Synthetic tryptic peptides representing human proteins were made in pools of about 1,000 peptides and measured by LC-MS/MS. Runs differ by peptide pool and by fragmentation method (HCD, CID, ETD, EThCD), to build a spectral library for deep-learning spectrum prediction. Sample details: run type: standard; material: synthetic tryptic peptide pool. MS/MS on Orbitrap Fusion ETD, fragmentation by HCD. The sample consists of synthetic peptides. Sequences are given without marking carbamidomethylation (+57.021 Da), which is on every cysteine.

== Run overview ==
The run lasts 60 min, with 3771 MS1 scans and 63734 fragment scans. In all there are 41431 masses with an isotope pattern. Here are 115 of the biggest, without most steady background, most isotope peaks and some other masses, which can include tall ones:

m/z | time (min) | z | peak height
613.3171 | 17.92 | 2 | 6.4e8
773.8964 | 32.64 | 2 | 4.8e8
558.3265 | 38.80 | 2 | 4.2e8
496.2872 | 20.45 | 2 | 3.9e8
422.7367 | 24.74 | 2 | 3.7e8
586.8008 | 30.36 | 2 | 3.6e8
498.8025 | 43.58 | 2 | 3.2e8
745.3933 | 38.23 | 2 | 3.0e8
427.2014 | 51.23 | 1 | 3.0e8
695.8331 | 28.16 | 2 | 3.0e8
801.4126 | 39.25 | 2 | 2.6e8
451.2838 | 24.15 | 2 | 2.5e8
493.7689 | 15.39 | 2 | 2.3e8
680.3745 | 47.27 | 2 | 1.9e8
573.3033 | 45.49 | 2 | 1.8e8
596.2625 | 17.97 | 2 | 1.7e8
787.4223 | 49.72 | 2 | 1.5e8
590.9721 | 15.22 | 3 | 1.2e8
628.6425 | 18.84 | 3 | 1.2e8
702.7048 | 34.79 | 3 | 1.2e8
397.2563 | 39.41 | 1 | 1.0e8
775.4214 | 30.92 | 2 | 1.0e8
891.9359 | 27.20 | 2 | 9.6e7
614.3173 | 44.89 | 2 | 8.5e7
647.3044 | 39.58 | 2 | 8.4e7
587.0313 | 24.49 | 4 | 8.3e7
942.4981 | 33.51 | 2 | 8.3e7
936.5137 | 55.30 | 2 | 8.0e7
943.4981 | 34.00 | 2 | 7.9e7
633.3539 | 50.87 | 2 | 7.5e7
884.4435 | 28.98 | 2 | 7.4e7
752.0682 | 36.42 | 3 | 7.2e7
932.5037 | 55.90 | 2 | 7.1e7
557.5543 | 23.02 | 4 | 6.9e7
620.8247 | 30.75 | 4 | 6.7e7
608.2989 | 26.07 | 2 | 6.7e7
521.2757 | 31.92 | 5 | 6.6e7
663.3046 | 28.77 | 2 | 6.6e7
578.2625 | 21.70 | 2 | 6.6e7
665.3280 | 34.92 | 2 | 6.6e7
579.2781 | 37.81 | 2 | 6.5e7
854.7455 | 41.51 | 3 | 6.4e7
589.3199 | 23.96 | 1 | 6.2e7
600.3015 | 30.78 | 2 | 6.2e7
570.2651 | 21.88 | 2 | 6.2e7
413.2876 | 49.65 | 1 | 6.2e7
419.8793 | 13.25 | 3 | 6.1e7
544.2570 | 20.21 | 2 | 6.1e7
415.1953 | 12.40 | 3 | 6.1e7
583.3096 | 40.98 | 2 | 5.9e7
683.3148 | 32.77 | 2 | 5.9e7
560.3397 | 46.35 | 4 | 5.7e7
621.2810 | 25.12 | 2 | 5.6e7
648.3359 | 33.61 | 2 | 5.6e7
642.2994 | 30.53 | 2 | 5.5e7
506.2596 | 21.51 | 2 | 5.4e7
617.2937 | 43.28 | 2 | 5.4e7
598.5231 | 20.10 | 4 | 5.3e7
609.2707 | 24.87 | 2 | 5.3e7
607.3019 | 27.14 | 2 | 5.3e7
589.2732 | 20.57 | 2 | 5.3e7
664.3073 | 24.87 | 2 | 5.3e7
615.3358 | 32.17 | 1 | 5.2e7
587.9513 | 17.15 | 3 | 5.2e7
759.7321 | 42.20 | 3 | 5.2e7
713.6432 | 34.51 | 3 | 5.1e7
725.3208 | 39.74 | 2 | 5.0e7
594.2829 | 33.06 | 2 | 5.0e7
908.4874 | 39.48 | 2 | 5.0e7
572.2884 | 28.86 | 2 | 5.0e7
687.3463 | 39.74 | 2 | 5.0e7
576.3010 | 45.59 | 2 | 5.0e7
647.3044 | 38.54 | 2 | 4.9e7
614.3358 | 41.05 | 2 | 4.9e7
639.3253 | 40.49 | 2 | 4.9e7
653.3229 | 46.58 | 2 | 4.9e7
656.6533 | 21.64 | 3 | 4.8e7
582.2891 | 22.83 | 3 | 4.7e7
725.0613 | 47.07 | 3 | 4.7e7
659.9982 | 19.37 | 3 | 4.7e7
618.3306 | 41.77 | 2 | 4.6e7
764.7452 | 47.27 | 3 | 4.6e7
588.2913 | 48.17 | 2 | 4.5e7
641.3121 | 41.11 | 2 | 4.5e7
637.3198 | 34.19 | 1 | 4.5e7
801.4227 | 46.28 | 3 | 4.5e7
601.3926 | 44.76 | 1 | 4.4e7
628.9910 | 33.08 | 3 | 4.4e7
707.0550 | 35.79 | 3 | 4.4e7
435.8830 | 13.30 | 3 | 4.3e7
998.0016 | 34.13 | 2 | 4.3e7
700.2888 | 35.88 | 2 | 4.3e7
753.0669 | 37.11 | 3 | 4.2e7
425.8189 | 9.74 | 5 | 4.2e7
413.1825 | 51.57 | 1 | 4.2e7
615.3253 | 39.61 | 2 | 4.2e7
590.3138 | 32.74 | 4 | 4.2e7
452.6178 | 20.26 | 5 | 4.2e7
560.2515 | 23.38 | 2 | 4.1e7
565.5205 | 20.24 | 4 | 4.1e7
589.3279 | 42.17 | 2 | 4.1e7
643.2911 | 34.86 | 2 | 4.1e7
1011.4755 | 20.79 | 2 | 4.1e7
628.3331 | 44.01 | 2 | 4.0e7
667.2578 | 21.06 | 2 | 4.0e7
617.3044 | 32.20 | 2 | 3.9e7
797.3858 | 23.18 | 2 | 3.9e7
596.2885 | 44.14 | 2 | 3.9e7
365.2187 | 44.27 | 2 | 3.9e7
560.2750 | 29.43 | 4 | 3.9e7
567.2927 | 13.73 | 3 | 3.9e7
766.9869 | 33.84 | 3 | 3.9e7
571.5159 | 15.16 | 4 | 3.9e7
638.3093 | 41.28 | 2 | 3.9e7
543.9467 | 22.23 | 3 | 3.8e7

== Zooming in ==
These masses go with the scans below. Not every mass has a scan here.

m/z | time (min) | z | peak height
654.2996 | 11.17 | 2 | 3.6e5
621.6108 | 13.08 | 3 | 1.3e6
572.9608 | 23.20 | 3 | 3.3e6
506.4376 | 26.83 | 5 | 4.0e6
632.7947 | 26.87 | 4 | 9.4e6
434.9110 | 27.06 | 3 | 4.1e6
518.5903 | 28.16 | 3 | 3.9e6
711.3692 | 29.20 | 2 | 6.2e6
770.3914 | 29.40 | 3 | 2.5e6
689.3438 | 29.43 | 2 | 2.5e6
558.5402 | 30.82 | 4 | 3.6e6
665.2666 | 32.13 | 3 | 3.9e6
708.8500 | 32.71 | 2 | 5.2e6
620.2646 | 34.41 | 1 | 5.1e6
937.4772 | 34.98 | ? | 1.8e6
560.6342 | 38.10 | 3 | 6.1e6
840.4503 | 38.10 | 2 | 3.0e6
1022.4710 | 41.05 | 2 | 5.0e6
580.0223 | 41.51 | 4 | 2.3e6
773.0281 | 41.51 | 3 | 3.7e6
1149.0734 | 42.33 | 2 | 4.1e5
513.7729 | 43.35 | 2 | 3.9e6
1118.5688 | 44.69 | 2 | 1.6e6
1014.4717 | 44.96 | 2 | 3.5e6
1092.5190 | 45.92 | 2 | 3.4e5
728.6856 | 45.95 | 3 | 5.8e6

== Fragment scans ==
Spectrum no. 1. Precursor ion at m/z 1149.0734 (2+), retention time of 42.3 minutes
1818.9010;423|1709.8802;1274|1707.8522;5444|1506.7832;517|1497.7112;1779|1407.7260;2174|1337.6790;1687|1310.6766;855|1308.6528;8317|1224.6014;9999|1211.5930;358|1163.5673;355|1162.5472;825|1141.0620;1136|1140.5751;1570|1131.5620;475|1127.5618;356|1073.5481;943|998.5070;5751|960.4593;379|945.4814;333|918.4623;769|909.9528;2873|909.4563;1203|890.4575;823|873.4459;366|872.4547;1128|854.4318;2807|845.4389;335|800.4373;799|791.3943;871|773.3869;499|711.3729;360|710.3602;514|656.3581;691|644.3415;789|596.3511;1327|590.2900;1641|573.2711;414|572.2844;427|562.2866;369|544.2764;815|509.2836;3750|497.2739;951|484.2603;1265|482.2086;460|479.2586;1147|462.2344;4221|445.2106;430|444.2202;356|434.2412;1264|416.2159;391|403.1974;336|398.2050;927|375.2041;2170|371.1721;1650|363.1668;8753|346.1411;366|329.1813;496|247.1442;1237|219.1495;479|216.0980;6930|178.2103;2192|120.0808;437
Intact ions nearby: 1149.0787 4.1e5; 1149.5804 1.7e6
Ranking: {"SQFVQPICLPEPGSTFPAGHK": "firm"}
Fragment ions:
ion	m/z
F immonium	120.0808
b2	216.0980
internal FV-CO	219.1495
internal FV	247.1442
b3-NH3	346.1411
b3	363.1668
internal PIC	371.1721
internal QFV	375.2041
a4	434.2412
b4-H2O	444.2202
b4-NH3	445.2106
b4	462.2344
internal PICL	484.2603
y5	509.2836
b5-H2O	572.2844
b5-NH3	573.2711
b5	590.2900
y6	656.3581
internal PICLPE	710.3602
internal PICLPE isotope	711.3729
b7	800.4373
y16^2	854.4318
y17-H2O^2	909.4563
y17-NH3^2	909.9528
y17^2	918.4623
b8	960.4593
y10	998.5070
b9	1073.5481
y11	1127.5618
precursor-NH3^2	1140.5751
precursor-NH3^2 isotope	1141.0620
y12	1224.6014
y13	1337.6790
y14	1497.7112
y16	1707.8522
y17-NH3	1818.9010

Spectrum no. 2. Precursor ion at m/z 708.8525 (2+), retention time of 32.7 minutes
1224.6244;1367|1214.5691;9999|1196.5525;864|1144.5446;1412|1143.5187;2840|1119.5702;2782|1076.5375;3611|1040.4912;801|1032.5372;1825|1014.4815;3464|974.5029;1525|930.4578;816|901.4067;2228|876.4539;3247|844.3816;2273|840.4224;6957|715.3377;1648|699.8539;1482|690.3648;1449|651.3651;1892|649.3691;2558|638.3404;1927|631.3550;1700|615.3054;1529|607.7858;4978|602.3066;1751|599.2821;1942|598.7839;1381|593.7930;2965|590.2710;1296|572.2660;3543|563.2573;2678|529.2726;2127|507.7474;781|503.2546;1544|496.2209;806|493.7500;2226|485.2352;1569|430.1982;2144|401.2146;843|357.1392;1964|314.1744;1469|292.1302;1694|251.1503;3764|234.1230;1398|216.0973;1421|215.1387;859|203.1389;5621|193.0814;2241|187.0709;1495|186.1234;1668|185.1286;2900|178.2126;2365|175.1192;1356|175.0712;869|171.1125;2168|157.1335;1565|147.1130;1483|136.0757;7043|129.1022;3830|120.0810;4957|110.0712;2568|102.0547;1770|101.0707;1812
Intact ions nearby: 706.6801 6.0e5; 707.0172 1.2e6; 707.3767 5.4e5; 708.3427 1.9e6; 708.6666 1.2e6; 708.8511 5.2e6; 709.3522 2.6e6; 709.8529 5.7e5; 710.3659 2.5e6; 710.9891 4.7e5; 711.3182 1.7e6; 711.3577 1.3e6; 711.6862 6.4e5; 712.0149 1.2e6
Ranking: {"GKGASQGEEGLEALA": "firm"}
Fragment ions:
ion	m/z
Q immonium	101.0707
E immonium	102.0547
y2-H2O	185.1286
b2	186.1234
y2	203.1389
internal GAS	216.0973
internal LEA	314.1744
b5	401.2146
b11^2	507.7474
b6	529.2726
b12-H2O^2	563.2573
b12^2	572.2660
b13-H2O^2	598.7839
b13-NH3^2	599.2821
b13^2	607.7858
precursor-H2O^2	699.8539
b8	715.3377
b9	844.3816
b10	901.4067
b11	1014.4815
b12	1143.5187
b13-H2O	1196.5525
b13	1214.5691

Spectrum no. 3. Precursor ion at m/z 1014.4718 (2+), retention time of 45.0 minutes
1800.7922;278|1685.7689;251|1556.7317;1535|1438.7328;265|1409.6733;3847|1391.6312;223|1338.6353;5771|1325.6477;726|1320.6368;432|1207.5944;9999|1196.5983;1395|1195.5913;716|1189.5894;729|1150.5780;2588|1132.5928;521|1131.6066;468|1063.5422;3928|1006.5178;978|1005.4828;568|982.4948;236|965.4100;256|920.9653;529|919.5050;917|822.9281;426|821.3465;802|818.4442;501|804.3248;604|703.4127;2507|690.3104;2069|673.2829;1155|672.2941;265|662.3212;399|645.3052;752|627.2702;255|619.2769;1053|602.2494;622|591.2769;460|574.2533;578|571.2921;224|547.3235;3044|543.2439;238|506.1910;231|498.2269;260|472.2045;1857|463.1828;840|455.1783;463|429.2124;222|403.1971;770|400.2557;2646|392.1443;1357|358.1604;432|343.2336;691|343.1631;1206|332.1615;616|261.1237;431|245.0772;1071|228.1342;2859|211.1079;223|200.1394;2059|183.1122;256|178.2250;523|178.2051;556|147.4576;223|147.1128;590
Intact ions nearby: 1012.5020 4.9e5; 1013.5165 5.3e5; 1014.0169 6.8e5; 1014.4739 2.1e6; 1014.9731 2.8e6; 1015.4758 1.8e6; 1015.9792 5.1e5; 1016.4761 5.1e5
Ranking: {"NLDEFAMGSGSTDGVFGPVK": "firm"}
Fragment ions:
ion	m/z
y1	147.1128
a2	200.1394
b2-NH3	211.1079
b2	228.1342
internal DE	245.0772
b3	343.1631
y3	343.2336
internal LDE	358.1604
internal DEF	392.1443
y4	400.2557
b4-NH3	455.1783
internal DEFA	463.1828
b4	472.2045
y5	547.3235
a5	591.2769
b5-NH3	602.2494
b5	619.2769
a6	662.3212
b6-H2O	672.2941
b6-NH3	673.2829
b6	690.3104
y7	703.4127
b7-NH3	804.3248
y8	818.4442
b7	821.3465
b9	965.4100
y10	1006.5178
y11	1063.5422
y12	1150.5780
y13-H2O	1189.5894
y13	1207.5944
y14-H2O	1320.6368
y14	1338.6353
y15	1409.6733
y16	1556.7317
y18	1800.7922

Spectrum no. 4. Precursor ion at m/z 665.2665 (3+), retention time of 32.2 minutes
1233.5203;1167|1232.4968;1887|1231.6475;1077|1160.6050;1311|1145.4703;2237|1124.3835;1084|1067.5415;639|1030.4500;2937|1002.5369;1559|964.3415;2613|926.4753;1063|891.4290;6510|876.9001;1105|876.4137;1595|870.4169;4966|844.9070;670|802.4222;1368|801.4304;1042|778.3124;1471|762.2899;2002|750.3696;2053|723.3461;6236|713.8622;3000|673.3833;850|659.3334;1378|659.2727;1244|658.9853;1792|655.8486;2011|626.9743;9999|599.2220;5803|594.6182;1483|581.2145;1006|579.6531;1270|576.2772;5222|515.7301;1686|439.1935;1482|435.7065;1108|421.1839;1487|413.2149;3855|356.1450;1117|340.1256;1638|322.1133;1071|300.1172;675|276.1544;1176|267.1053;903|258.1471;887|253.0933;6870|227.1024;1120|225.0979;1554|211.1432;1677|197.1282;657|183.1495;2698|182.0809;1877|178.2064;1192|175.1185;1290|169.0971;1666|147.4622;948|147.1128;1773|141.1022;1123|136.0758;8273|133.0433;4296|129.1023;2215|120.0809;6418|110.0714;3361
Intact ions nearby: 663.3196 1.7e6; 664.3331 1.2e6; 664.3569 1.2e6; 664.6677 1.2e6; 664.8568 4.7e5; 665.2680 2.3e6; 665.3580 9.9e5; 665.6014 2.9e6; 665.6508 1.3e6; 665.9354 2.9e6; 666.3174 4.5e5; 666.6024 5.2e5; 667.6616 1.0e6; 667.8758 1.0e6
Ranking: {"DHSVCYSDCFFYHEK": "firm"}
Fragment ions:
ion	m/z
H immonium	110.0714
F immonium	120.0809
y1-H2O	129.1023
C(cam) immonium	133.0433
Y immonium	136.0758
y1	147.1128
a2	225.0979
b2	253.0933
y2-H2O	258.1471
internal HE	267.1053
y2	276.1544
b5^2	300.1172
b3-H2O	322.1133
b3	340.1256
y3	413.2149
b4-H2O	421.1839
y6^2	435.7065
b4	439.1935
y7^2	515.7301
y4	576.2772
b5-H2O	581.2145
b5	599.2220
precursor-H2O^3	659.2727
y5	723.3461
b6	762.2899
y11^2	778.3124
y6	870.4169
b8	964.3415
y7	1030.4500
b9	1124.3835
y8	1145.4703
y9	1232.4968
y9 isotope	1233.5203

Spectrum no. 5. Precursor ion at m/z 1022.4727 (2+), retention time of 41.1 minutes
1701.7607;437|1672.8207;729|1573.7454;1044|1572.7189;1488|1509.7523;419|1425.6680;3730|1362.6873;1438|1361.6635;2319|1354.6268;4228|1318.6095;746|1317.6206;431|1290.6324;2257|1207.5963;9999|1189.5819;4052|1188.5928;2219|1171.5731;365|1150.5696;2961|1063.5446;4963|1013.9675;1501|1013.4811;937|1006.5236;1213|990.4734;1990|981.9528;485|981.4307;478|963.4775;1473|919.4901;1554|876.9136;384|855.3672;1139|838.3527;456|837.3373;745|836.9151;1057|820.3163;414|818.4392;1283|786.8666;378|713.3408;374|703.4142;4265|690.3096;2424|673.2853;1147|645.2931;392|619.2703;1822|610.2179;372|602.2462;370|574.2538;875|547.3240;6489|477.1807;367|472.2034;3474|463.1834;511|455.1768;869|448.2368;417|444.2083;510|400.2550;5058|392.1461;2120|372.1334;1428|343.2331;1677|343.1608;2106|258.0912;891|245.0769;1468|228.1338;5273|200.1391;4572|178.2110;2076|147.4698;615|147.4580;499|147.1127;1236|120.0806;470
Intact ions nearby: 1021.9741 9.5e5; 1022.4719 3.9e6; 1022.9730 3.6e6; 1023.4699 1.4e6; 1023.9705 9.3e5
Relative to scan 3, this peptide measures about 16.00 Da heavier. The peaks in common include scan 3's y4, y5, y7, y8, y10, y11, y12 and y13. Shifted by that mass: that scan's b7 to 837.3373, y14 to 1354.6268, y15 to 1425.6680, y16 to 1572.7189.
Ranking: {"NLDEFAM[Oxidation]GSGSTDGVFGPVK": "firm"}
Fragment ions:
ion	m/z
F immonium	120.0806
y1	147.1127
a2	200.1391
b2	228.1338
internal DE	245.0769
b3	343.1608
y3	343.2331
internal DEF	392.1461
y4	400.2550
a4	444.2083
b4-NH3	455.1768
internal DEFA	463.1834
b4	472.2034
y5	547.3240
b5-NH3	602.2462
b5	619.2703
b6-NH3	673.2853
b6	690.3096
y7	703.4142
y15^2	713.3408
y16^2	786.8666
y8	818.4392
b7-NH3	820.3163
b7	837.3373
b7 isotope	838.3527
y9	919.4901
precursor-CH4SO^2	990.4734
y10	1006.5236
precursor-NH3^2	1013.9675
y11	1063.5446
y12	1150.5696
y13-H2O	1189.5819
y13	1207.5963
y14-CH4SO	1290.6324
y14	1354.6268
y15-CH4SO	1361.6635
y15-CH4SO isotope	1362.6873
y15	1425.6680
y16	1572.7189
y16 isotope	1573.7454

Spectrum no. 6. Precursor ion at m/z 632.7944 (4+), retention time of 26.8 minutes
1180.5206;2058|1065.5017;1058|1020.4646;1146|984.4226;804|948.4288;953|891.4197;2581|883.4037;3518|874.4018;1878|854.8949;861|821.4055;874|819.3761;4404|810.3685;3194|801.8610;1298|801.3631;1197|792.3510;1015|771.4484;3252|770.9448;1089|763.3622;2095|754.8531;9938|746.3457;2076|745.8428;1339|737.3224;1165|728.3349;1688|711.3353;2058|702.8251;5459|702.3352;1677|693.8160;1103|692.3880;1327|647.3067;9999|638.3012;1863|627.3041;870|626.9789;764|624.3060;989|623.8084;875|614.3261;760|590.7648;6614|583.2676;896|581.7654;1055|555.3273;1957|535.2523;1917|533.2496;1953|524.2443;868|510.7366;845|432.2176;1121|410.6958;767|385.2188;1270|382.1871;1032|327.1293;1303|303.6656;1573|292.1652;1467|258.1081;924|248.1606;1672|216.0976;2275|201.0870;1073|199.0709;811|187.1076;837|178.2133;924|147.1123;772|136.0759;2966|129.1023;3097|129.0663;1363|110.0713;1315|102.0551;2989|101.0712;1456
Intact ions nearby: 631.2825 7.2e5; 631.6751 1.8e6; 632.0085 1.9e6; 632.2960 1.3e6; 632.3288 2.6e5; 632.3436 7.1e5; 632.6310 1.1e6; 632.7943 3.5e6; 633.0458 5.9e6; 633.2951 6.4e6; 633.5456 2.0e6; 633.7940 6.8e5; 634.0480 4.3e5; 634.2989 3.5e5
Ranking: {"YKQDVEGAESQLDEDEHGLHTK": "firm"}
Fragment ions:
ion	m/z
Q immonium	101.0712
E immonium	102.0551
H immonium	110.0713
internal GA	129.0663
y1-H2O	129.1023
Y immonium	136.0759
y1	147.1123
internal AE	201.0870
internal SQ	216.0976
y2	248.1606
internal EGA	258.1081
b2	292.1652
b6^2	382.1871
y3	385.2188
b7^2	410.6958
b9^2	510.7366
y9-H2O^2	524.2443
y9^2	533.2496
b4	535.2523
y5	555.3273
y10-H2O^2	581.7654
y10^2	590.7648
y11-H2O^2	638.3012
y11^2	647.3067
y6	692.3880
y12-H2O^2	702.3352
y12-NH3^2	702.8251
y12^2	711.3353
y13-H2O^2	745.8428
y20^3	746.3457
y13^2	754.8531
b6	763.3622
y14-H2O^2	810.3685
y14^2	819.3761
y15^2	854.8949
b8-NH3	874.4018
y16^2	883.4037
b8	891.4197
b9	1020.4646
y9	1065.5017
y10	1180.5206

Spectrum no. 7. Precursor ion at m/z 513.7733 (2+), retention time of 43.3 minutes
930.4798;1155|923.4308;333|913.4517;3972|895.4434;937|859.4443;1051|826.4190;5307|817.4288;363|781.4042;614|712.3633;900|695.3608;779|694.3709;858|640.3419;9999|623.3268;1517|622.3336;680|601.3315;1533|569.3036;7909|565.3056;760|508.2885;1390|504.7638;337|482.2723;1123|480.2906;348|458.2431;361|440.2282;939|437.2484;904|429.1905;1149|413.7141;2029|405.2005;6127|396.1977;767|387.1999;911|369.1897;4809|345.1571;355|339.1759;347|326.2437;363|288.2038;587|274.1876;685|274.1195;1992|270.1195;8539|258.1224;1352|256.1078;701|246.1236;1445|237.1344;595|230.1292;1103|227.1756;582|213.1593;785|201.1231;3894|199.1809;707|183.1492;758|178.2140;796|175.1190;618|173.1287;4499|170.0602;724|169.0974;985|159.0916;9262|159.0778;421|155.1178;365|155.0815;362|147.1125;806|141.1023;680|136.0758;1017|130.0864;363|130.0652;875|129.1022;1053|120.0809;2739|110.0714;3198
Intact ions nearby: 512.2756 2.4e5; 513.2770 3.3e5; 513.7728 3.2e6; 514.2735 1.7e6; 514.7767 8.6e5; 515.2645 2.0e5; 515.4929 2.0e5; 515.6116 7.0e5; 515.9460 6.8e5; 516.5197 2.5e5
Ranking: {"LSWASLVHGG": "firm"}
Fragment ions:
ion	m/z
H immonium	110.0714
internal AS	159.0778
W immonium	159.0916
a2	173.1287
b2	201.1231
internal LV	213.1593
internal WA-CO	230.1292
internal VH	237.1344
internal SW-CO	246.1236
internal SW-H2O	256.1078
internal WA	258.1224
y3	270.1195
internal SW	274.1195
internal SWA	345.1571
y4	369.1897
b3	387.1999
y8^2	413.7141
internal SLVH	437.2484
b4-H2O	440.2282
b4	458.2431
y5	482.2723
precursor-H2O^2	504.7638
y6	569.3036
y7-H2O	622.3336
y7	640.3419
y8	826.4190
y9-H2O	895.4434
y9	913.4517

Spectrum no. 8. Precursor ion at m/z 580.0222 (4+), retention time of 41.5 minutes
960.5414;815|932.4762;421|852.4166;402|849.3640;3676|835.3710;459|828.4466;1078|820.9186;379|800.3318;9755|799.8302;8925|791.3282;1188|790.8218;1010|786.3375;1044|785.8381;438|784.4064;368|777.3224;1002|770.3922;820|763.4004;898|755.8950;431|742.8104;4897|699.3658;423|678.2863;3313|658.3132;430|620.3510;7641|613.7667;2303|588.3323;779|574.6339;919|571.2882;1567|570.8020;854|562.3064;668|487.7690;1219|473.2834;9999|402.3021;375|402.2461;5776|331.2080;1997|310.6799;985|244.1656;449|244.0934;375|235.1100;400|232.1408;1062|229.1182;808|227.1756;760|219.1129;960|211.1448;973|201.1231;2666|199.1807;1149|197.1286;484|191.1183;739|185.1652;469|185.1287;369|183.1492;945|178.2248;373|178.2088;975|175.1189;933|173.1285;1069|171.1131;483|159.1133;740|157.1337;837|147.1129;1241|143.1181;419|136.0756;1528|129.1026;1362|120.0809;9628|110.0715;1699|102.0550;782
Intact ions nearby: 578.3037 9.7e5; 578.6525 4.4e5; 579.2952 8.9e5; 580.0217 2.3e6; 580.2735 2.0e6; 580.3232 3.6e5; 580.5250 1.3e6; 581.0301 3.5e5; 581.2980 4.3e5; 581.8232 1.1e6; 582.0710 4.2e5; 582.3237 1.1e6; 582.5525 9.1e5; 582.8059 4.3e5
Ranking: {"DISIHHFTCDEENVFAAVGR": "firm"}
Fragment ions:
ion	m/z
E immonium	102.0550
H immonium	110.0715
F immonium	120.0809
internal AV-CO	143.1181
internal AV	171.1131
y1	175.1189
internal FA-CO	191.1183
a2	201.1231
internal FA	219.1129
b2	229.1182
y2	232.1408
internal EN	244.0934
y6^2	310.6799
y3	331.2080
y4	402.2461
y5	473.2834
b10^2	613.7667
y6	620.3510
b11^2	678.2863
b12^2	742.8104
b13-H2O^2	790.8218
b13-H2O^2 isotope	791.3282
b13^2	799.8302
b13^2 isotope	800.3318
b14^2	849.3640

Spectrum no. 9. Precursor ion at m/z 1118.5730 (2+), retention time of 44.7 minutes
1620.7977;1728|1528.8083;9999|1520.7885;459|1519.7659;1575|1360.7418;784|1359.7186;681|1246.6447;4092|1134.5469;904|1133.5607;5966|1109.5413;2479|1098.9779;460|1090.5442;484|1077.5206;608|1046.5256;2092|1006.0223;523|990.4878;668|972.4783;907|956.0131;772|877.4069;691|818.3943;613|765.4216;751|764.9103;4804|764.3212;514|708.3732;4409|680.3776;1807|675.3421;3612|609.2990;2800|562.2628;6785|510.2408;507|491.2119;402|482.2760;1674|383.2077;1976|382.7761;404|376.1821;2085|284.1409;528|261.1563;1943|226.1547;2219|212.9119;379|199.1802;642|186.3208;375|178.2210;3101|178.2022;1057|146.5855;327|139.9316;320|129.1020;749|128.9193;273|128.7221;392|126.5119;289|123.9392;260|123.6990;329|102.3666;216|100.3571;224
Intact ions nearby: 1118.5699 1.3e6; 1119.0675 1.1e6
Ranking: {"LIGSSSATCIISGNTVIWDNK": "firm"}
Fragment ions:
ion	m/z
y1-H2O	129.1020
a2	199.1802
y2	261.1563
y3	376.1821
y4	562.2628
y5	675.3421
y12^2	680.3776
b9	877.4069
b10-H2O	972.4783
b10	990.4878
y9	1046.5256
precursor-H2O^2	1109.5413
y10	1133.5607
y10 isotope	1134.5469
y11	1246.6447
y12	1359.7186
y12 isotope	1360.7418
y13	1519.7659
y13 isotope	1520.7885
y14	1620.7977

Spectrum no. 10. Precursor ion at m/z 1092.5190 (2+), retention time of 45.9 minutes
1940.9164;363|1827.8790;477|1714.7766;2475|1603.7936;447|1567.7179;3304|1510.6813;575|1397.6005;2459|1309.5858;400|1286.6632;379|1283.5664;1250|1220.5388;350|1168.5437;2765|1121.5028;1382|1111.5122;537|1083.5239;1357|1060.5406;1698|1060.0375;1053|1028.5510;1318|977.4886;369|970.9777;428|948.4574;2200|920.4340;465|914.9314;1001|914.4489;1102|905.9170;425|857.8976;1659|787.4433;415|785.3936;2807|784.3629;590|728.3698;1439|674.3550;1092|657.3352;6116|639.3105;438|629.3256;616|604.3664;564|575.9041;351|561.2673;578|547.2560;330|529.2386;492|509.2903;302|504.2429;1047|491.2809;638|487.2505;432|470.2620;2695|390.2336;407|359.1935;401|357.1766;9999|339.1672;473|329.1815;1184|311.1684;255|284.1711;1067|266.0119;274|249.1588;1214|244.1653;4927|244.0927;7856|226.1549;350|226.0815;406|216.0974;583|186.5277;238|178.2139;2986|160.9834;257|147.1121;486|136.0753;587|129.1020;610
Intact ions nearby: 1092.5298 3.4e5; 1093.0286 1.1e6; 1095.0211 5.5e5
Ranking: {"NEIIFGLNDGYYGAPFEHK": "good"}
Fragment ions:
ion	m/z
y1-H2O	129.1020
Y immonium	136.0753
y1	147.1121
a2	216.0974
b2-H2O	226.0815
b2	244.0927
y2	284.1711
a3	329.1815
b3-H2O	339.1672
b3	357.1766
b4	470.2620
y9-H2O^2	547.2560
y5	657.3352
b6	674.3550
y6	728.3698
y14^2	784.3629
y7	785.3936
b7	787.4433
y15^2	857.8976
y16-NH3^2	905.9170
y16^2	914.4489
y8	948.4574
y17^2	970.9777
precursor-H2O^2	1083.5239
y9	1111.5122
y10	1168.5437
y11	1283.5664
y12	1397.6005
y13	1510.6813
y14	1567.7179
y15	1714.7766
y16	1827.8790

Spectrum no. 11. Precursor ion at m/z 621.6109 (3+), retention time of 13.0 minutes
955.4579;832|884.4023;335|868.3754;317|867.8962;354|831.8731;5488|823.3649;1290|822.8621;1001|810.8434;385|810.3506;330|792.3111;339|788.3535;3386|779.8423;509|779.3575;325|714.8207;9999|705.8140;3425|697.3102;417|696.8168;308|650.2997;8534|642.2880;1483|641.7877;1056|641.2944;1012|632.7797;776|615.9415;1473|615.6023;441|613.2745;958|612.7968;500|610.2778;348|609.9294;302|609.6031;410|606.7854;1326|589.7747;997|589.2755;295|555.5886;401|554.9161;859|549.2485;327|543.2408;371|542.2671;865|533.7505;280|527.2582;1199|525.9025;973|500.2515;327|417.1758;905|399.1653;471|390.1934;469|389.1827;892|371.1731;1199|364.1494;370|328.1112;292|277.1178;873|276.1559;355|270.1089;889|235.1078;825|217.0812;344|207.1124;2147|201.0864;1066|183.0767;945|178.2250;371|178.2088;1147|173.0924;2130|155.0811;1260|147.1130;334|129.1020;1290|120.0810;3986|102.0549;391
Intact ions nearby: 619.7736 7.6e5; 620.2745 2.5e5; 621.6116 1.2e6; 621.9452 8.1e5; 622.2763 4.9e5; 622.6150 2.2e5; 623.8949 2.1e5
Ranking: {"EASFESEQANKDHNEK": "firm"}
Fragment ions:
ion	m/z
a1	102.0549
F immonium	120.0810
y1-H2O	129.1020
y1	147.1130
a2	173.0924
b2-H2O	183.0767
b2	201.0864
internal SF-CO	207.1124
internal ES	217.0812
internal SF	235.1078
b3-H2O	270.1089
y2	276.1559
internal FE	277.1178
internal SFE	364.1494
y3	390.1934
b4-H2O	417.1758
y13^3	525.9025
y4	527.2582
y9-NH3^2	533.7505
y9^2	542.2671
y14^3	554.9161
y10^2	606.7854
precursor-H2O^3	615.6023
precursor-NH3^3	615.9415
y11-H2O^2	641.2944
y11-NH3^2	641.7877
y5	642.2880
y11^2	650.2997
y12-H2O^2	705.8140
y12^2	714.8207
y13-H2O^2	779.3575
y13-NH3^2	779.8423
y13^2	788.3535
y14-H2O^2	822.8621
y14-NH3^2	823.3649
y14^2	831.8731
y8	955.4579

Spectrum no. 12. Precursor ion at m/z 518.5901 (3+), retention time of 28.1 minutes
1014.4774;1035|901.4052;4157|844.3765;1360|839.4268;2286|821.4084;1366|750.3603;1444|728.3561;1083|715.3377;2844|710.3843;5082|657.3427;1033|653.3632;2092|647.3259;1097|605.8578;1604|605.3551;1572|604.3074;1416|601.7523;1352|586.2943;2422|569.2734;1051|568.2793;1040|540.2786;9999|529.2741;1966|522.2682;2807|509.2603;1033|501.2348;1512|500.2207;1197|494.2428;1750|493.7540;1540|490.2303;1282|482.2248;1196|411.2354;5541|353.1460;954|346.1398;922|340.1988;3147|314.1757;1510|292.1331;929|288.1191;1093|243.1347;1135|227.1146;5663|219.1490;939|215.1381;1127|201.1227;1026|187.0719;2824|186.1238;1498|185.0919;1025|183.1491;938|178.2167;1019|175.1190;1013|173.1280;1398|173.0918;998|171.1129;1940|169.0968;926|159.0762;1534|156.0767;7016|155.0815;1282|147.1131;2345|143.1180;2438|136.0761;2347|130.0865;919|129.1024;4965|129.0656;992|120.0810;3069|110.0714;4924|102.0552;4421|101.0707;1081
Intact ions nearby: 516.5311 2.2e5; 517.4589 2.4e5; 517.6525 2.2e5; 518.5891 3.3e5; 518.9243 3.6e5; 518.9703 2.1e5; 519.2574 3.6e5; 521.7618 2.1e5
Against scan 2, this peptide measures about 137.06 Da heavier. Shared peaks include that scan's b2, b6, b8, b9, b10 and b11. Moved by the same mass: that scan's y2 to 340.1988 (y3 here).
Ranking: {"GKGASQGEEGLEALAH": "firm"}
Fragment ions:
ion	m/z
Q immonium	101.0707
E immonium	102.0552
H immonium	110.0714
internal GA	129.0656
internal GL-CO	143.1180
y1	156.0767
internal AS	159.0762
b2-NH3	169.0968
internal GL	171.1129
b2	186.1238
internal GE	187.0719
internal LE-CO	215.1381
y2	227.1146
internal LE	243.1347
internal LEA	314.1757
y3	340.1988
y4	411.2354
y5-H2O	522.2682
b6	529.2741
y5	540.2786
b7-H2O	568.2793
b7-NH3	569.2734
b7	586.2943
y6	653.3632
y7	710.3843
b8	715.3377
y8-H2O	821.4084
y8	839.4268
b9	844.3765
b10	901.4052
b11	1014.4774

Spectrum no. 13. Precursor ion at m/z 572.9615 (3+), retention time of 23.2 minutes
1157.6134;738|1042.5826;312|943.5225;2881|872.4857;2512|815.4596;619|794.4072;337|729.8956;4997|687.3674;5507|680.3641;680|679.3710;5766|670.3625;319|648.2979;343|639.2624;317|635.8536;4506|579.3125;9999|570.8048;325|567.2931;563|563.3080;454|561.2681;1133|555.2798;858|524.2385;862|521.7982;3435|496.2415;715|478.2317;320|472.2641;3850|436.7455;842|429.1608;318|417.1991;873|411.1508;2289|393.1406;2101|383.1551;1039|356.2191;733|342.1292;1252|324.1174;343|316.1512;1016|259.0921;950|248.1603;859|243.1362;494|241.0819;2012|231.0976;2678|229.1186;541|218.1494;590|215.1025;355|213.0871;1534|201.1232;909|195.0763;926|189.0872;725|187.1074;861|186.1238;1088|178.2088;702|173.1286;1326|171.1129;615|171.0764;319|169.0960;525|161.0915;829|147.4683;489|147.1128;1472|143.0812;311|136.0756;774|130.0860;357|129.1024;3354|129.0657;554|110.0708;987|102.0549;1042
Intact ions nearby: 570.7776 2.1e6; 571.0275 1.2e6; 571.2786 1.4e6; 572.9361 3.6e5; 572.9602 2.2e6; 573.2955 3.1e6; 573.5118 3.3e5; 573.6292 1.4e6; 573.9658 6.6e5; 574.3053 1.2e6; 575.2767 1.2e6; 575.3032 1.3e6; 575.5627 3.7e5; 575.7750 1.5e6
Ranking: {"EETSIDVAGKPNEVTK": "firm"}
Fragment ions:
ion	m/z
a1	102.0549
internal AG	129.0657
y1-H2O	129.1024
y1-NH3	130.0860
y1	147.1128
internal TS-CO	161.0915
internal TS-H2O	171.0764
internal VA	171.1129
internal SI-CO	173.1286
internal GK	186.1238
internal DV-CO	187.1074
internal TS	189.0872
internal SI	201.1232
internal DV	215.1025
internal ID	229.1186
a2	231.0976
b2-H2O	241.0819
y2	248.1603
b2	259.0921
internal SID	316.1512
b3-H2O	342.1292
internal TSID	417.1991
b4-H2O	429.1608
y8^2	436.7455
y9^2	472.2641
y10^2	521.7982
b11-H2O^2	555.2798
y11-NH3^2	570.8048
y11^2	579.3125
y12^2	635.8536
y13^2	679.3710
y6	687.3674
y14^2	729.8956
y15^2	794.4072
y7	815.4596
y8	872.4857
y9	943.5225
y10	1042.5826
y11	1157.6134

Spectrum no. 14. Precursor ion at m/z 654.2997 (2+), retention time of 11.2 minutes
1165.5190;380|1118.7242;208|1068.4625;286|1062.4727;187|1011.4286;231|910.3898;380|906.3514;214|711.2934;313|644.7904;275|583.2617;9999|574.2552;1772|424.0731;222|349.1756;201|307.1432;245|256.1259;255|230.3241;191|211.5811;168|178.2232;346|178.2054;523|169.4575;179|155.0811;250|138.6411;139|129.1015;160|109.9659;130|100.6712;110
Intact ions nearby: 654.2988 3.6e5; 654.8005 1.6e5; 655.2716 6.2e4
Ranking: {"AAPGTAQSDTTCK": "firm"}
Fragment ions:
ion	m/z
y1-H2O	129.1015
internal PG	155.0811
internal PGT	256.1259
y2	307.1432
y11-H2O^2	574.2552
y11^2	583.2617
y6	711.2934
y8	910.3898
y9	1011.4286
y10	1068.4625
y11	1165.5190

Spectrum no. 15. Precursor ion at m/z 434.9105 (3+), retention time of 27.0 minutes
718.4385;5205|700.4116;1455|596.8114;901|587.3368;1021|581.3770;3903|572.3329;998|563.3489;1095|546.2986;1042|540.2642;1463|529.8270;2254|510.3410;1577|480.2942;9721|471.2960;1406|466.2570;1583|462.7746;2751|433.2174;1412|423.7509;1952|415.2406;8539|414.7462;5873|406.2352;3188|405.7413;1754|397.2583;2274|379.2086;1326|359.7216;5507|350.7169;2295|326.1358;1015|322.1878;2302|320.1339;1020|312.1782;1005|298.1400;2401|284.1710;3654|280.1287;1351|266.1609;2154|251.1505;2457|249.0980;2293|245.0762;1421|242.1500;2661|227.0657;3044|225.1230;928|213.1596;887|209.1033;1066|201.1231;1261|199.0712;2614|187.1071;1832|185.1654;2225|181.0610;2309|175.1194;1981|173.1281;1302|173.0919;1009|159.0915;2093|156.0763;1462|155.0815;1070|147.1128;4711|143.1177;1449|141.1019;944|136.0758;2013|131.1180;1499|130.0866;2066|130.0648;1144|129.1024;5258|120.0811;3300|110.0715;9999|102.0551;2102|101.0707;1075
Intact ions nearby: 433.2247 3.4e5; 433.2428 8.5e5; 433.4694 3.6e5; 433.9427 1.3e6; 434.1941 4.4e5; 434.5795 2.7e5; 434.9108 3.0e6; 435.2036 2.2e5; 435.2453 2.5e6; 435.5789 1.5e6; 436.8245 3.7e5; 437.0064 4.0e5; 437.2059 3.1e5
Ranking: {"EDVLQHAIIHK": "firm"}
Fragment ions:
ion	m/z
Q immonium	101.0707
a1	102.0551
H immonium	110.0715
y1-H2O	129.1024
y1-NH3	130.0866
y1	147.1128
internal VL-CO	185.1654
internal HA	209.1033
internal VL	213.1596
b2-H2O	227.0657
internal LQ	242.1500
b2	245.0762
internal IH	251.1505
y2-H2O	266.1609
y2	284.1710
internal HAI	322.1878
b3-H2O	326.1358
y6^2	359.7216
internal LQH	379.2086
y3	397.2583
y7-NH3^2	415.2406
y7^2	423.7509
y8^2	480.2942
y4	510.3410
y9^2	529.8270
y5	581.3770
y10^2	587.3368
y6	718.4385

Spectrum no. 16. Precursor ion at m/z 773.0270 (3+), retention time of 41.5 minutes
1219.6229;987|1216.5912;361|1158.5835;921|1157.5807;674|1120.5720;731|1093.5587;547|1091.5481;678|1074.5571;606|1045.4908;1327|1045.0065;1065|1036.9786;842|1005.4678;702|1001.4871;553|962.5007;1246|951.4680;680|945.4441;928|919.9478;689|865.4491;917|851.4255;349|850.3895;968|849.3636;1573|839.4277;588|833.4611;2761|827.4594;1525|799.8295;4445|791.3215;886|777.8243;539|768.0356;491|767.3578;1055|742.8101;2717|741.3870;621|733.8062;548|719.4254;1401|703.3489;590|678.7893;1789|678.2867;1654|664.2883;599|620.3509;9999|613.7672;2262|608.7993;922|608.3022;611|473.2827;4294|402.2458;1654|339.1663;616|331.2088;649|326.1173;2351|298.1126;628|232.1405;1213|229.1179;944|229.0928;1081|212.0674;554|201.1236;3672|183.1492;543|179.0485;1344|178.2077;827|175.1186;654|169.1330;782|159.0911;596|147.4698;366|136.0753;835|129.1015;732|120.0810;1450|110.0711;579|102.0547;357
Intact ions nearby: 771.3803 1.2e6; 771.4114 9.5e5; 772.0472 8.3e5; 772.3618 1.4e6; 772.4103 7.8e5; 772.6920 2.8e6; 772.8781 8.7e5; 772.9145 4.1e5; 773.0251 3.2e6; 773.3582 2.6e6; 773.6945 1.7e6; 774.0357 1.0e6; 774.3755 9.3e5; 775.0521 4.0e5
The same neutral mass as scan 8, in a different charge state and at about the same time. The peaks in common include that scan's b13^2, b14^2, y1, y2, y3, y4, y5 and y6.
Ranking: {"DISIHHFTCDEENVFAAVGR": "firm"}
Fragment ions:
ion	m/z
E immonium	102.0547
H immonium	110.0711
F immonium	120.0810
y1	175.1186
a2	201.1236
b2	229.1179
y2	232.1405
y3	331.2088
y4	402.2458
y5	473.2827
b10^2	613.7672
y6	620.3509
b11^2	678.2867
b11^2 isotope	678.7893
b6	703.3489
y7	719.4254
b12-H2O^2	733.8062
b12^2	742.8101
precursor-NH3^3	767.3578
b13-NH3^2	791.3215
b13^2	799.8295
y8	833.4611
b14^2	849.3636
b8	951.4680
y9	962.5007
y10	1091.5481

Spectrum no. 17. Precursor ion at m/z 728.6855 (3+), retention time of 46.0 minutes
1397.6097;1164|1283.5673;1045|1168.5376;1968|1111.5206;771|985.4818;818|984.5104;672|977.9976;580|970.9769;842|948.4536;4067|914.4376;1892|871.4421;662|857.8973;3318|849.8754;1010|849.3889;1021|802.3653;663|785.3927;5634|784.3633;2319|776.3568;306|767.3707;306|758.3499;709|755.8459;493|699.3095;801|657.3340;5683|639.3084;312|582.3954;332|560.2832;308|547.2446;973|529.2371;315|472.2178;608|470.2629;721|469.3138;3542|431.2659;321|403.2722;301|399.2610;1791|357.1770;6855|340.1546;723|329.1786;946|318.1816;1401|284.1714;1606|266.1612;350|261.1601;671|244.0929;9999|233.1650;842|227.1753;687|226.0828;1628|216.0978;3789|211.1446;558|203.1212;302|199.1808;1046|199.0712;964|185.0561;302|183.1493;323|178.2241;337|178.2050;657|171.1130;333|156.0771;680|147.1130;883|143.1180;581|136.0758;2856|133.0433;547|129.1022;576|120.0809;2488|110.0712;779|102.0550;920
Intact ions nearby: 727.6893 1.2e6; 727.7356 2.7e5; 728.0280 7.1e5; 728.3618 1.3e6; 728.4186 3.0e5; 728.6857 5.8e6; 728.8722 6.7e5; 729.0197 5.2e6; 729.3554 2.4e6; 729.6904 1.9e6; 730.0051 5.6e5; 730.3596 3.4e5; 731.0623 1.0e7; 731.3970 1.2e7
Same neutral mass as scan 10, at another charge and at about the same time. Shared peaks include that scan's y9, y10, y11, y12, y14^2, y15^2, y16^2 and y17^2.
Ranking: {"NEIIFGLNDGYYGAPFEHK": "firm"}
Fragment ions:
ion	m/z
E immonium	102.0550
H immonium	110.0712
F immonium	120.0809
y1-H2O	129.1022
Y immonium	136.0758
internal GL-CO	143.1180
y1	147.1130
internal GL	171.1130
internal II-CO	199.1808
a2	216.0978
b2-H2O	226.0828
internal II	227.1753
internal IF-CO	233.1650
b2	244.0929
internal IF	261.1601
y2-H2O	266.1612
y2	284.1714
internal IFG	318.1816
b3-NH3	340.1546
b3	357.1770
internal IIFG	431.2659
b4	470.2629
y4	560.2832
y5	657.3340
y12^2	699.3095
y13^2	755.8459
y14^2	784.3633
y7	785.3927
y15-NH3^2	849.3889
y15^2	857.8973
y16^2	914.4376
y8	948.4536
y17^2	970.9769
y9	1111.5206
y10	1168.5376
y11	1283.5673
y12	1397.6097

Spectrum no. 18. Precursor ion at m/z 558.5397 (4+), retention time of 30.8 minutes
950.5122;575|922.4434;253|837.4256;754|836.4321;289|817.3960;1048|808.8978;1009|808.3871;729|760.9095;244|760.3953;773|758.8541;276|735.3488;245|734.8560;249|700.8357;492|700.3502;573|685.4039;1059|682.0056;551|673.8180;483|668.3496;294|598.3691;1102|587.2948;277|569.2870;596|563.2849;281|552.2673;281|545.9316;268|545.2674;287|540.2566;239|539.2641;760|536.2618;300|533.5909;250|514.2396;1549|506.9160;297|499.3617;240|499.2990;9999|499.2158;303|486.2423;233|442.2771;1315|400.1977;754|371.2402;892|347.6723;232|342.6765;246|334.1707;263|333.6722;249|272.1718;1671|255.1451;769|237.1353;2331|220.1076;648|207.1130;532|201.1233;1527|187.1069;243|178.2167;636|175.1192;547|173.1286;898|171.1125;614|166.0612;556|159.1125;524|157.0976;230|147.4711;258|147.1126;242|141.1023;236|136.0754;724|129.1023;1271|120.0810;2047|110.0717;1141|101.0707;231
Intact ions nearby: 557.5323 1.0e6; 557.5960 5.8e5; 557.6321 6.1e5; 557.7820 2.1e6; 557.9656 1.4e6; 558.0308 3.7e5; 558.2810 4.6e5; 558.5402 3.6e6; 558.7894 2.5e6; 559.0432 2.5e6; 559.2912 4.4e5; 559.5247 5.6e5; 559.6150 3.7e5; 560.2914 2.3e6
Ranking: {"VHYNPTSTKHFSFSVGAVPR": "firm"}
Fragment ions:
ion	m/z
H immonium	110.0717
F immonium	120.0810
internal VG-CO	129.1023
Y immonium	136.0754
internal VG	157.0976
internal SV-CO	159.1125
internal AV	171.1125
y1	175.1192
internal SV	187.1069
b2	237.1353
y2-NH3	255.1451
y2	272.1718
internal FSV	334.1707
b6-H2O^2	347.6723
y3	371.2402
b3	400.1977
y4	442.2771
a4	486.2423
y5	499.2990
b4	514.2396
b14^3	545.2674
y6	598.3691
y7	685.4039
b12^2	700.3502
y14^2	760.3953
y14^2 isotope	760.9095
b14-H2O^2	808.3871
b14-H2O^2 isotope	808.8978
b14^2	817.3960
b17-NH3^2	922.4434

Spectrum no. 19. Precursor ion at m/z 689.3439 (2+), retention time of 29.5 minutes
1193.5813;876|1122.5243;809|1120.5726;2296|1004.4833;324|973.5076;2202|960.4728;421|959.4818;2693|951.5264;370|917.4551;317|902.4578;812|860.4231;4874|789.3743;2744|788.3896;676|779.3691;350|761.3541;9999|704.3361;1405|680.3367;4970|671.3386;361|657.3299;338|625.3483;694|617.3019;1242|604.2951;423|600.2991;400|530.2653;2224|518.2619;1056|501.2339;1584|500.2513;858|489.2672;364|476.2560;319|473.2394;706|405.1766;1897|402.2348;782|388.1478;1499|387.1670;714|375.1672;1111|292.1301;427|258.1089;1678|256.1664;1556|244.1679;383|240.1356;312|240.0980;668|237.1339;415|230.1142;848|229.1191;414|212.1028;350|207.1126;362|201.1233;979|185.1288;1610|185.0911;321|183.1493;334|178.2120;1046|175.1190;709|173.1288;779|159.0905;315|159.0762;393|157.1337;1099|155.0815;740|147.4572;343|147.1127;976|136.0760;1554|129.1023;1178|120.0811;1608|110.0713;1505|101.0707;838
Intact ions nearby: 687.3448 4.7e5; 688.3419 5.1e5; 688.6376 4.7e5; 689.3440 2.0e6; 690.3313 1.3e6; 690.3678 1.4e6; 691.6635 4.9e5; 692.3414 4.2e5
Ranking: {"QEFLVGSSPGGSGR": "firm"}
Fragment ions:
ion	m/z
a1	101.0707
F immonium	120.0811
internal PG	155.0815
y1	175.1190
internal SP	185.0911
internal PGG	212.1028
a2	230.1142
b2-H2O	240.0980
b2	258.1089
b3-H2O	387.1670
b3-NH3	388.1478
b3	405.1766
internal EFLV	489.2672
b4-H2O	500.2513
b4-NH3	501.2339
b4	518.2619
y6	530.2653
b5-NH3	600.2991
y7	617.3019
b6-NH3	657.3299
precursor-H2O^2	680.3367
y8	704.3361
y10	860.4231
y11	973.5076
y12	1120.5726

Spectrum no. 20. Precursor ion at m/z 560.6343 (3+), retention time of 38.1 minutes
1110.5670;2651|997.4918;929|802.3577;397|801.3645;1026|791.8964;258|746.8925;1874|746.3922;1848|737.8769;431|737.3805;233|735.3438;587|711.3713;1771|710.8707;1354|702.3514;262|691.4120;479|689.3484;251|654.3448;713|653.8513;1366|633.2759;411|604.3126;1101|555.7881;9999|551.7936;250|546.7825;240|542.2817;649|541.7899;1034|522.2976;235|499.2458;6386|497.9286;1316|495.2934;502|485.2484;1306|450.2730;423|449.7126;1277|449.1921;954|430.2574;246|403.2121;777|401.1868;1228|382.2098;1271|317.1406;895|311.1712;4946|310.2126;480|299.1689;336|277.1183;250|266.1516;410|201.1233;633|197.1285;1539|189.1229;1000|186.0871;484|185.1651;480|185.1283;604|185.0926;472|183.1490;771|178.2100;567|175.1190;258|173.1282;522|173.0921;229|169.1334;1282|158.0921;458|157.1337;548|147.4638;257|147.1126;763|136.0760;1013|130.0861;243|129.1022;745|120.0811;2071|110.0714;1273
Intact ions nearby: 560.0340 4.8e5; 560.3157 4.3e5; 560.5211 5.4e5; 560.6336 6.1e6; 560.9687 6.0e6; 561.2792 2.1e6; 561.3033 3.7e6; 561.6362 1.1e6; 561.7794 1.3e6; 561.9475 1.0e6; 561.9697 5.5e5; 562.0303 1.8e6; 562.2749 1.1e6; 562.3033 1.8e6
Ranking: {"HSSHPSPAPVLPVNALG": "firm"}
Fragment ions:
ion	m/z
H immonium	110.0714
internal AL-CO	157.1337
internal NA-CO	158.0921
internal PV-CO	169.1334
internal PS	185.0926
internal AL	185.1283
internal NA	186.0871
y2	189.1229
internal PV	197.1285
internal PAP	266.1516
internal NAL	299.1689
internal PVL	310.2126
internal PVN	311.1712
b6^2	317.1406
internal PVNA	382.2098
b8^2	401.1868
b4	449.1921
b9^2	449.7126
internal PVNAL	495.2934
b10^2	499.2458
b11-H2O^2	546.7825
b11^2	555.7881
b12^2	604.3126
b6	633.2759
b13^2	653.8513
b13^2 isotope	654.3448
b14-NH3^2	702.3514
b14^2	710.8707
b14^2 isotope	711.3713
b15-H2O^2	737.3805
b15-NH3^2	737.8769
b15^2	746.3922
b15^2 isotope	746.8925
b8	801.3645
b8 isotope	802.3577
b10	997.4918
b11	1110.5670

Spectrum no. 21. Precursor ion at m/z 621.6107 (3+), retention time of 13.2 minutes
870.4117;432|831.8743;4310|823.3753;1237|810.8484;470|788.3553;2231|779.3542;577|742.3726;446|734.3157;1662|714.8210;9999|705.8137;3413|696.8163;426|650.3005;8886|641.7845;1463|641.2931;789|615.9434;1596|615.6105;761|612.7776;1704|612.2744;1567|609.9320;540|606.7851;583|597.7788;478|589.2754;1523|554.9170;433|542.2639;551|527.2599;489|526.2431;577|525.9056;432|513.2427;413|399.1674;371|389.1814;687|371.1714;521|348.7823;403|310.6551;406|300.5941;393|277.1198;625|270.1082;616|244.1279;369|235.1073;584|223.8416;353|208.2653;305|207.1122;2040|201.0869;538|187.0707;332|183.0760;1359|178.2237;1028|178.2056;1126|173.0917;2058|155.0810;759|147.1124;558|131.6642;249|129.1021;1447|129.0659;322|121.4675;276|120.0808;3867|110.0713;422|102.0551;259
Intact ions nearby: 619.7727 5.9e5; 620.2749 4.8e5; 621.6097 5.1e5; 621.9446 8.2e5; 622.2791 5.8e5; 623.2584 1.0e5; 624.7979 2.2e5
Same precursor as scan 11 and at about the same time. Recurring here: that scan's y9^2, y10^2, y11^2, y12^2, y13^2, y13^3, y14^2 and y14^3.
Ranking: {"EASFESEQANKDHNEK": "firm"}
Fragment ions:
ion	m/z
a1	102.0551
H immonium	110.0713
F immonium	120.0808
y1-H2O	129.1021
y1	147.1124
a2	173.0917
b2-H2O	183.0760
b2	201.0869
internal SF-CO	207.1122
internal SF	235.1073
internal KD	244.1279
b3-H2O	270.1082
internal FE	277.1198
y13^3	525.9056
y13^3 isotope	526.2431
y4	527.2599
y9^2	542.2639
y14^3	554.9170
y10-H2O^2	597.7788
y10^2	606.7851
precursor-H2O^3	615.6105
precursor-H2O^3 isotope	615.9434
y11-H2O^2	641.2931
y11-NH3^2	641.7845
y11^2	650.3005
y12-H2O^2	705.8137
y12^2	714.8210
y13-H2O^2	779.3542
y13^2	788.3553
y14^2	831.8743

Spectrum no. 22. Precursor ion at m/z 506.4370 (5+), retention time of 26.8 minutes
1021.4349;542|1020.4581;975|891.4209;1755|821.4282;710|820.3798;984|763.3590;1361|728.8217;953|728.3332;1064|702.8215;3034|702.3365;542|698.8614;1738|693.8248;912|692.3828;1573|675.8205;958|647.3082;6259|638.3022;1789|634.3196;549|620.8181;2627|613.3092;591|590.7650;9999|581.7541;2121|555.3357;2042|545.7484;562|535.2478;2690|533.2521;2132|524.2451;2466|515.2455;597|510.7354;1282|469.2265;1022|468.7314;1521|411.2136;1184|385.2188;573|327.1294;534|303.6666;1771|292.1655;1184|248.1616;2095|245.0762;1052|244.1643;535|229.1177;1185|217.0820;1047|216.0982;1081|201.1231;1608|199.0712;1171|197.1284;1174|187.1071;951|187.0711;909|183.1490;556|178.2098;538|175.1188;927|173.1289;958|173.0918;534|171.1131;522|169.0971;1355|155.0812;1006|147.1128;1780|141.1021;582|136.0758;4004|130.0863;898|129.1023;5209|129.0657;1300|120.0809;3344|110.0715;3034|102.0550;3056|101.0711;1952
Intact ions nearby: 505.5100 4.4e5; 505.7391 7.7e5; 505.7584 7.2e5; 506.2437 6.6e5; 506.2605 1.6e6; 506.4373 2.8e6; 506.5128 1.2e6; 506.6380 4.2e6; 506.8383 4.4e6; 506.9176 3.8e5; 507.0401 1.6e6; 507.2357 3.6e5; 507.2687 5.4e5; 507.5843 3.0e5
The same neutral mass as scan 6, in a different charge state and at about the same time. The peaks in common include scan 6's b9^2, y1, y2, y3, y6, y9^2, y10^2 and y11^2.
Ranking: {"YKQDVEGAESQLDEDEHGLHTK": "firm"}
Fragment ions:
ion	m/z
Q immonium	101.0711
E immonium	102.0550
H immonium	110.0715
internal GA	129.0657
y1-H2O	129.1023
y1-NH3	130.0863
Y immonium	136.0758
y1	147.1128
internal GL	171.1131
internal EG	187.0711
internal ES-H2O	199.0712
internal VE-CO	201.1231
internal SQ	216.0982
internal ES	217.0820
internal VE	229.1177
internal DE	245.0762
y2	248.1616
b2	292.1655
y3	385.2188
y7^2	411.2136
y8^2	468.7314
y8^2 isotope	469.2265
b9^2	510.7354
y9-H2O^2	524.2451
y9^2	533.2521
b4	535.2478
y10-H2O^2	581.7541
y10^2	590.7650
b5	634.3196
y11-H2O^2	638.3022
y11^2	647.3082
y6	692.3828
y12-H2O^2	702.3365
y12-NH3^2	702.8215
b6	763.3590
b7	820.3798
y7	821.4282
b8	891.4209
b9	1020.4581

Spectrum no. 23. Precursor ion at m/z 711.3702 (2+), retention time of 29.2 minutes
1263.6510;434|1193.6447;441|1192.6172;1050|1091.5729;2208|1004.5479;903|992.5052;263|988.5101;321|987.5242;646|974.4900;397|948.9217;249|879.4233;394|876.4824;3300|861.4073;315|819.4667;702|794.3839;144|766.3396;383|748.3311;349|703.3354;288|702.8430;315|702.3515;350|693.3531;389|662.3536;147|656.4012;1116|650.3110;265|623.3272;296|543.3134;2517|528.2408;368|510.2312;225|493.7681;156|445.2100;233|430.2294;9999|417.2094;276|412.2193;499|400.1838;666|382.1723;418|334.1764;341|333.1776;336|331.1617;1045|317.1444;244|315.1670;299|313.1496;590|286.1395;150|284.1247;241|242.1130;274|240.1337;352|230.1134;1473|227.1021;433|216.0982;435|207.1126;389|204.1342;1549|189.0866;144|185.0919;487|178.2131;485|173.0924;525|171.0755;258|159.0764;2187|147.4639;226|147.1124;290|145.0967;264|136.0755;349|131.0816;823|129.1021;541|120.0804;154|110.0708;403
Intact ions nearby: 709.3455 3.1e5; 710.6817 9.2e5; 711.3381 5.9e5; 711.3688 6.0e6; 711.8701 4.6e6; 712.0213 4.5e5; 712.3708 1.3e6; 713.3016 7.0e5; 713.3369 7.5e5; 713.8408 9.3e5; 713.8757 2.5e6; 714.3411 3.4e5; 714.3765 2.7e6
Ranking: {"SAATSQGYILPEGK": "firm"}
Fragment ions:
ion	m/z
y1-H2O	129.1021
a2	131.0816
Y immonium	136.0755
internal AT-CO	145.0967
y1	147.1124
b2	159.0764
internal TS-H2O	171.0755
internal AT	173.0924
internal TS	189.0866
y2	204.1342
internal SQ	216.0982
internal PE	227.1021
b3	230.1134
internal PEG	284.1247
b4-H2O	313.1496
y3-H2O	315.1670
internal TSQ	317.1444
b4	331.1617
y3	333.1776
internal GYI	334.1764
b5-H2O	400.1838
y4-H2O	412.2193
y4	430.2294
y9-H2O^2	493.7681
b6-H2O	528.2408
y5	543.3134
y12-H2O^2	623.3272
y6	656.4012
b8-H2O	748.3311
b8	766.3396
y7	819.4667
b9-H2O	861.4073
y8	876.4824
b9	879.4233
b10-H2O	974.4900
y9-NH3	987.5242
b10	992.5052
y9	1004.5479
y10	1091.5729
y11	1192.6172
y12	1263.6510

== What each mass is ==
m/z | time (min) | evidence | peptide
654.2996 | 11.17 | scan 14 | AAPGTAQSDTTCK
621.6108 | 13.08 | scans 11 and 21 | EASFESEQANKDHNEK
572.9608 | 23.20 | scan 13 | EETSIDVAGKPNEVTK
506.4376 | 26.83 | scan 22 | YKQDVEGAESQLDEDEHGLHTK
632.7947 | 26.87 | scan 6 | YKQDVEGAESQLDEDEHGLHTK
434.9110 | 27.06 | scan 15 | EDVLQHAIIHK
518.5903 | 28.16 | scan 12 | GKGASQGEEGLEALAH
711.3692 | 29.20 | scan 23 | SAATSQGYILPEGK
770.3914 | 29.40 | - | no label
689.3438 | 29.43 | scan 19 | QEFLVGSSPGGSGR
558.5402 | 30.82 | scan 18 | VHYNPTSTKHFSFSVGAVPR
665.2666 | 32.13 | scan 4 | DHSVCYSDCFFYHEK
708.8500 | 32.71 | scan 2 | GKGASQGEEGLEALA
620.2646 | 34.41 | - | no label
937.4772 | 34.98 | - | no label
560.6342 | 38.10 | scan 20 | HSSHPSPAPVLPVNALG
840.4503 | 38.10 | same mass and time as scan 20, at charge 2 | HSSHPSPAPVLPVNALG
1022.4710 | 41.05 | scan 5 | NLDEFAM[Oxidation]GSGSTDGVFGPVK
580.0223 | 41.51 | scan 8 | DISIHHFTCDEENVFAAVGR
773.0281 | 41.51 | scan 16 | DISIHHFTCDEENVFAAVGR
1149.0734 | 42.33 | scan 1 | SQFVQPICLPEPGSTFPAGHK
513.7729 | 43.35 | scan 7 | LSWASLVHGG
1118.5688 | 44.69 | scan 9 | LIGSSSATCIISGNTVIWDNK
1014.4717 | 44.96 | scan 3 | NLDEFAMGSGSTDGVFGPVK
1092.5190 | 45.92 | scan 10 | NEIIFGLNDGYYGAPFEHK
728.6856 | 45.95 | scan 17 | NEIIFGLNDGYYGAPFEHK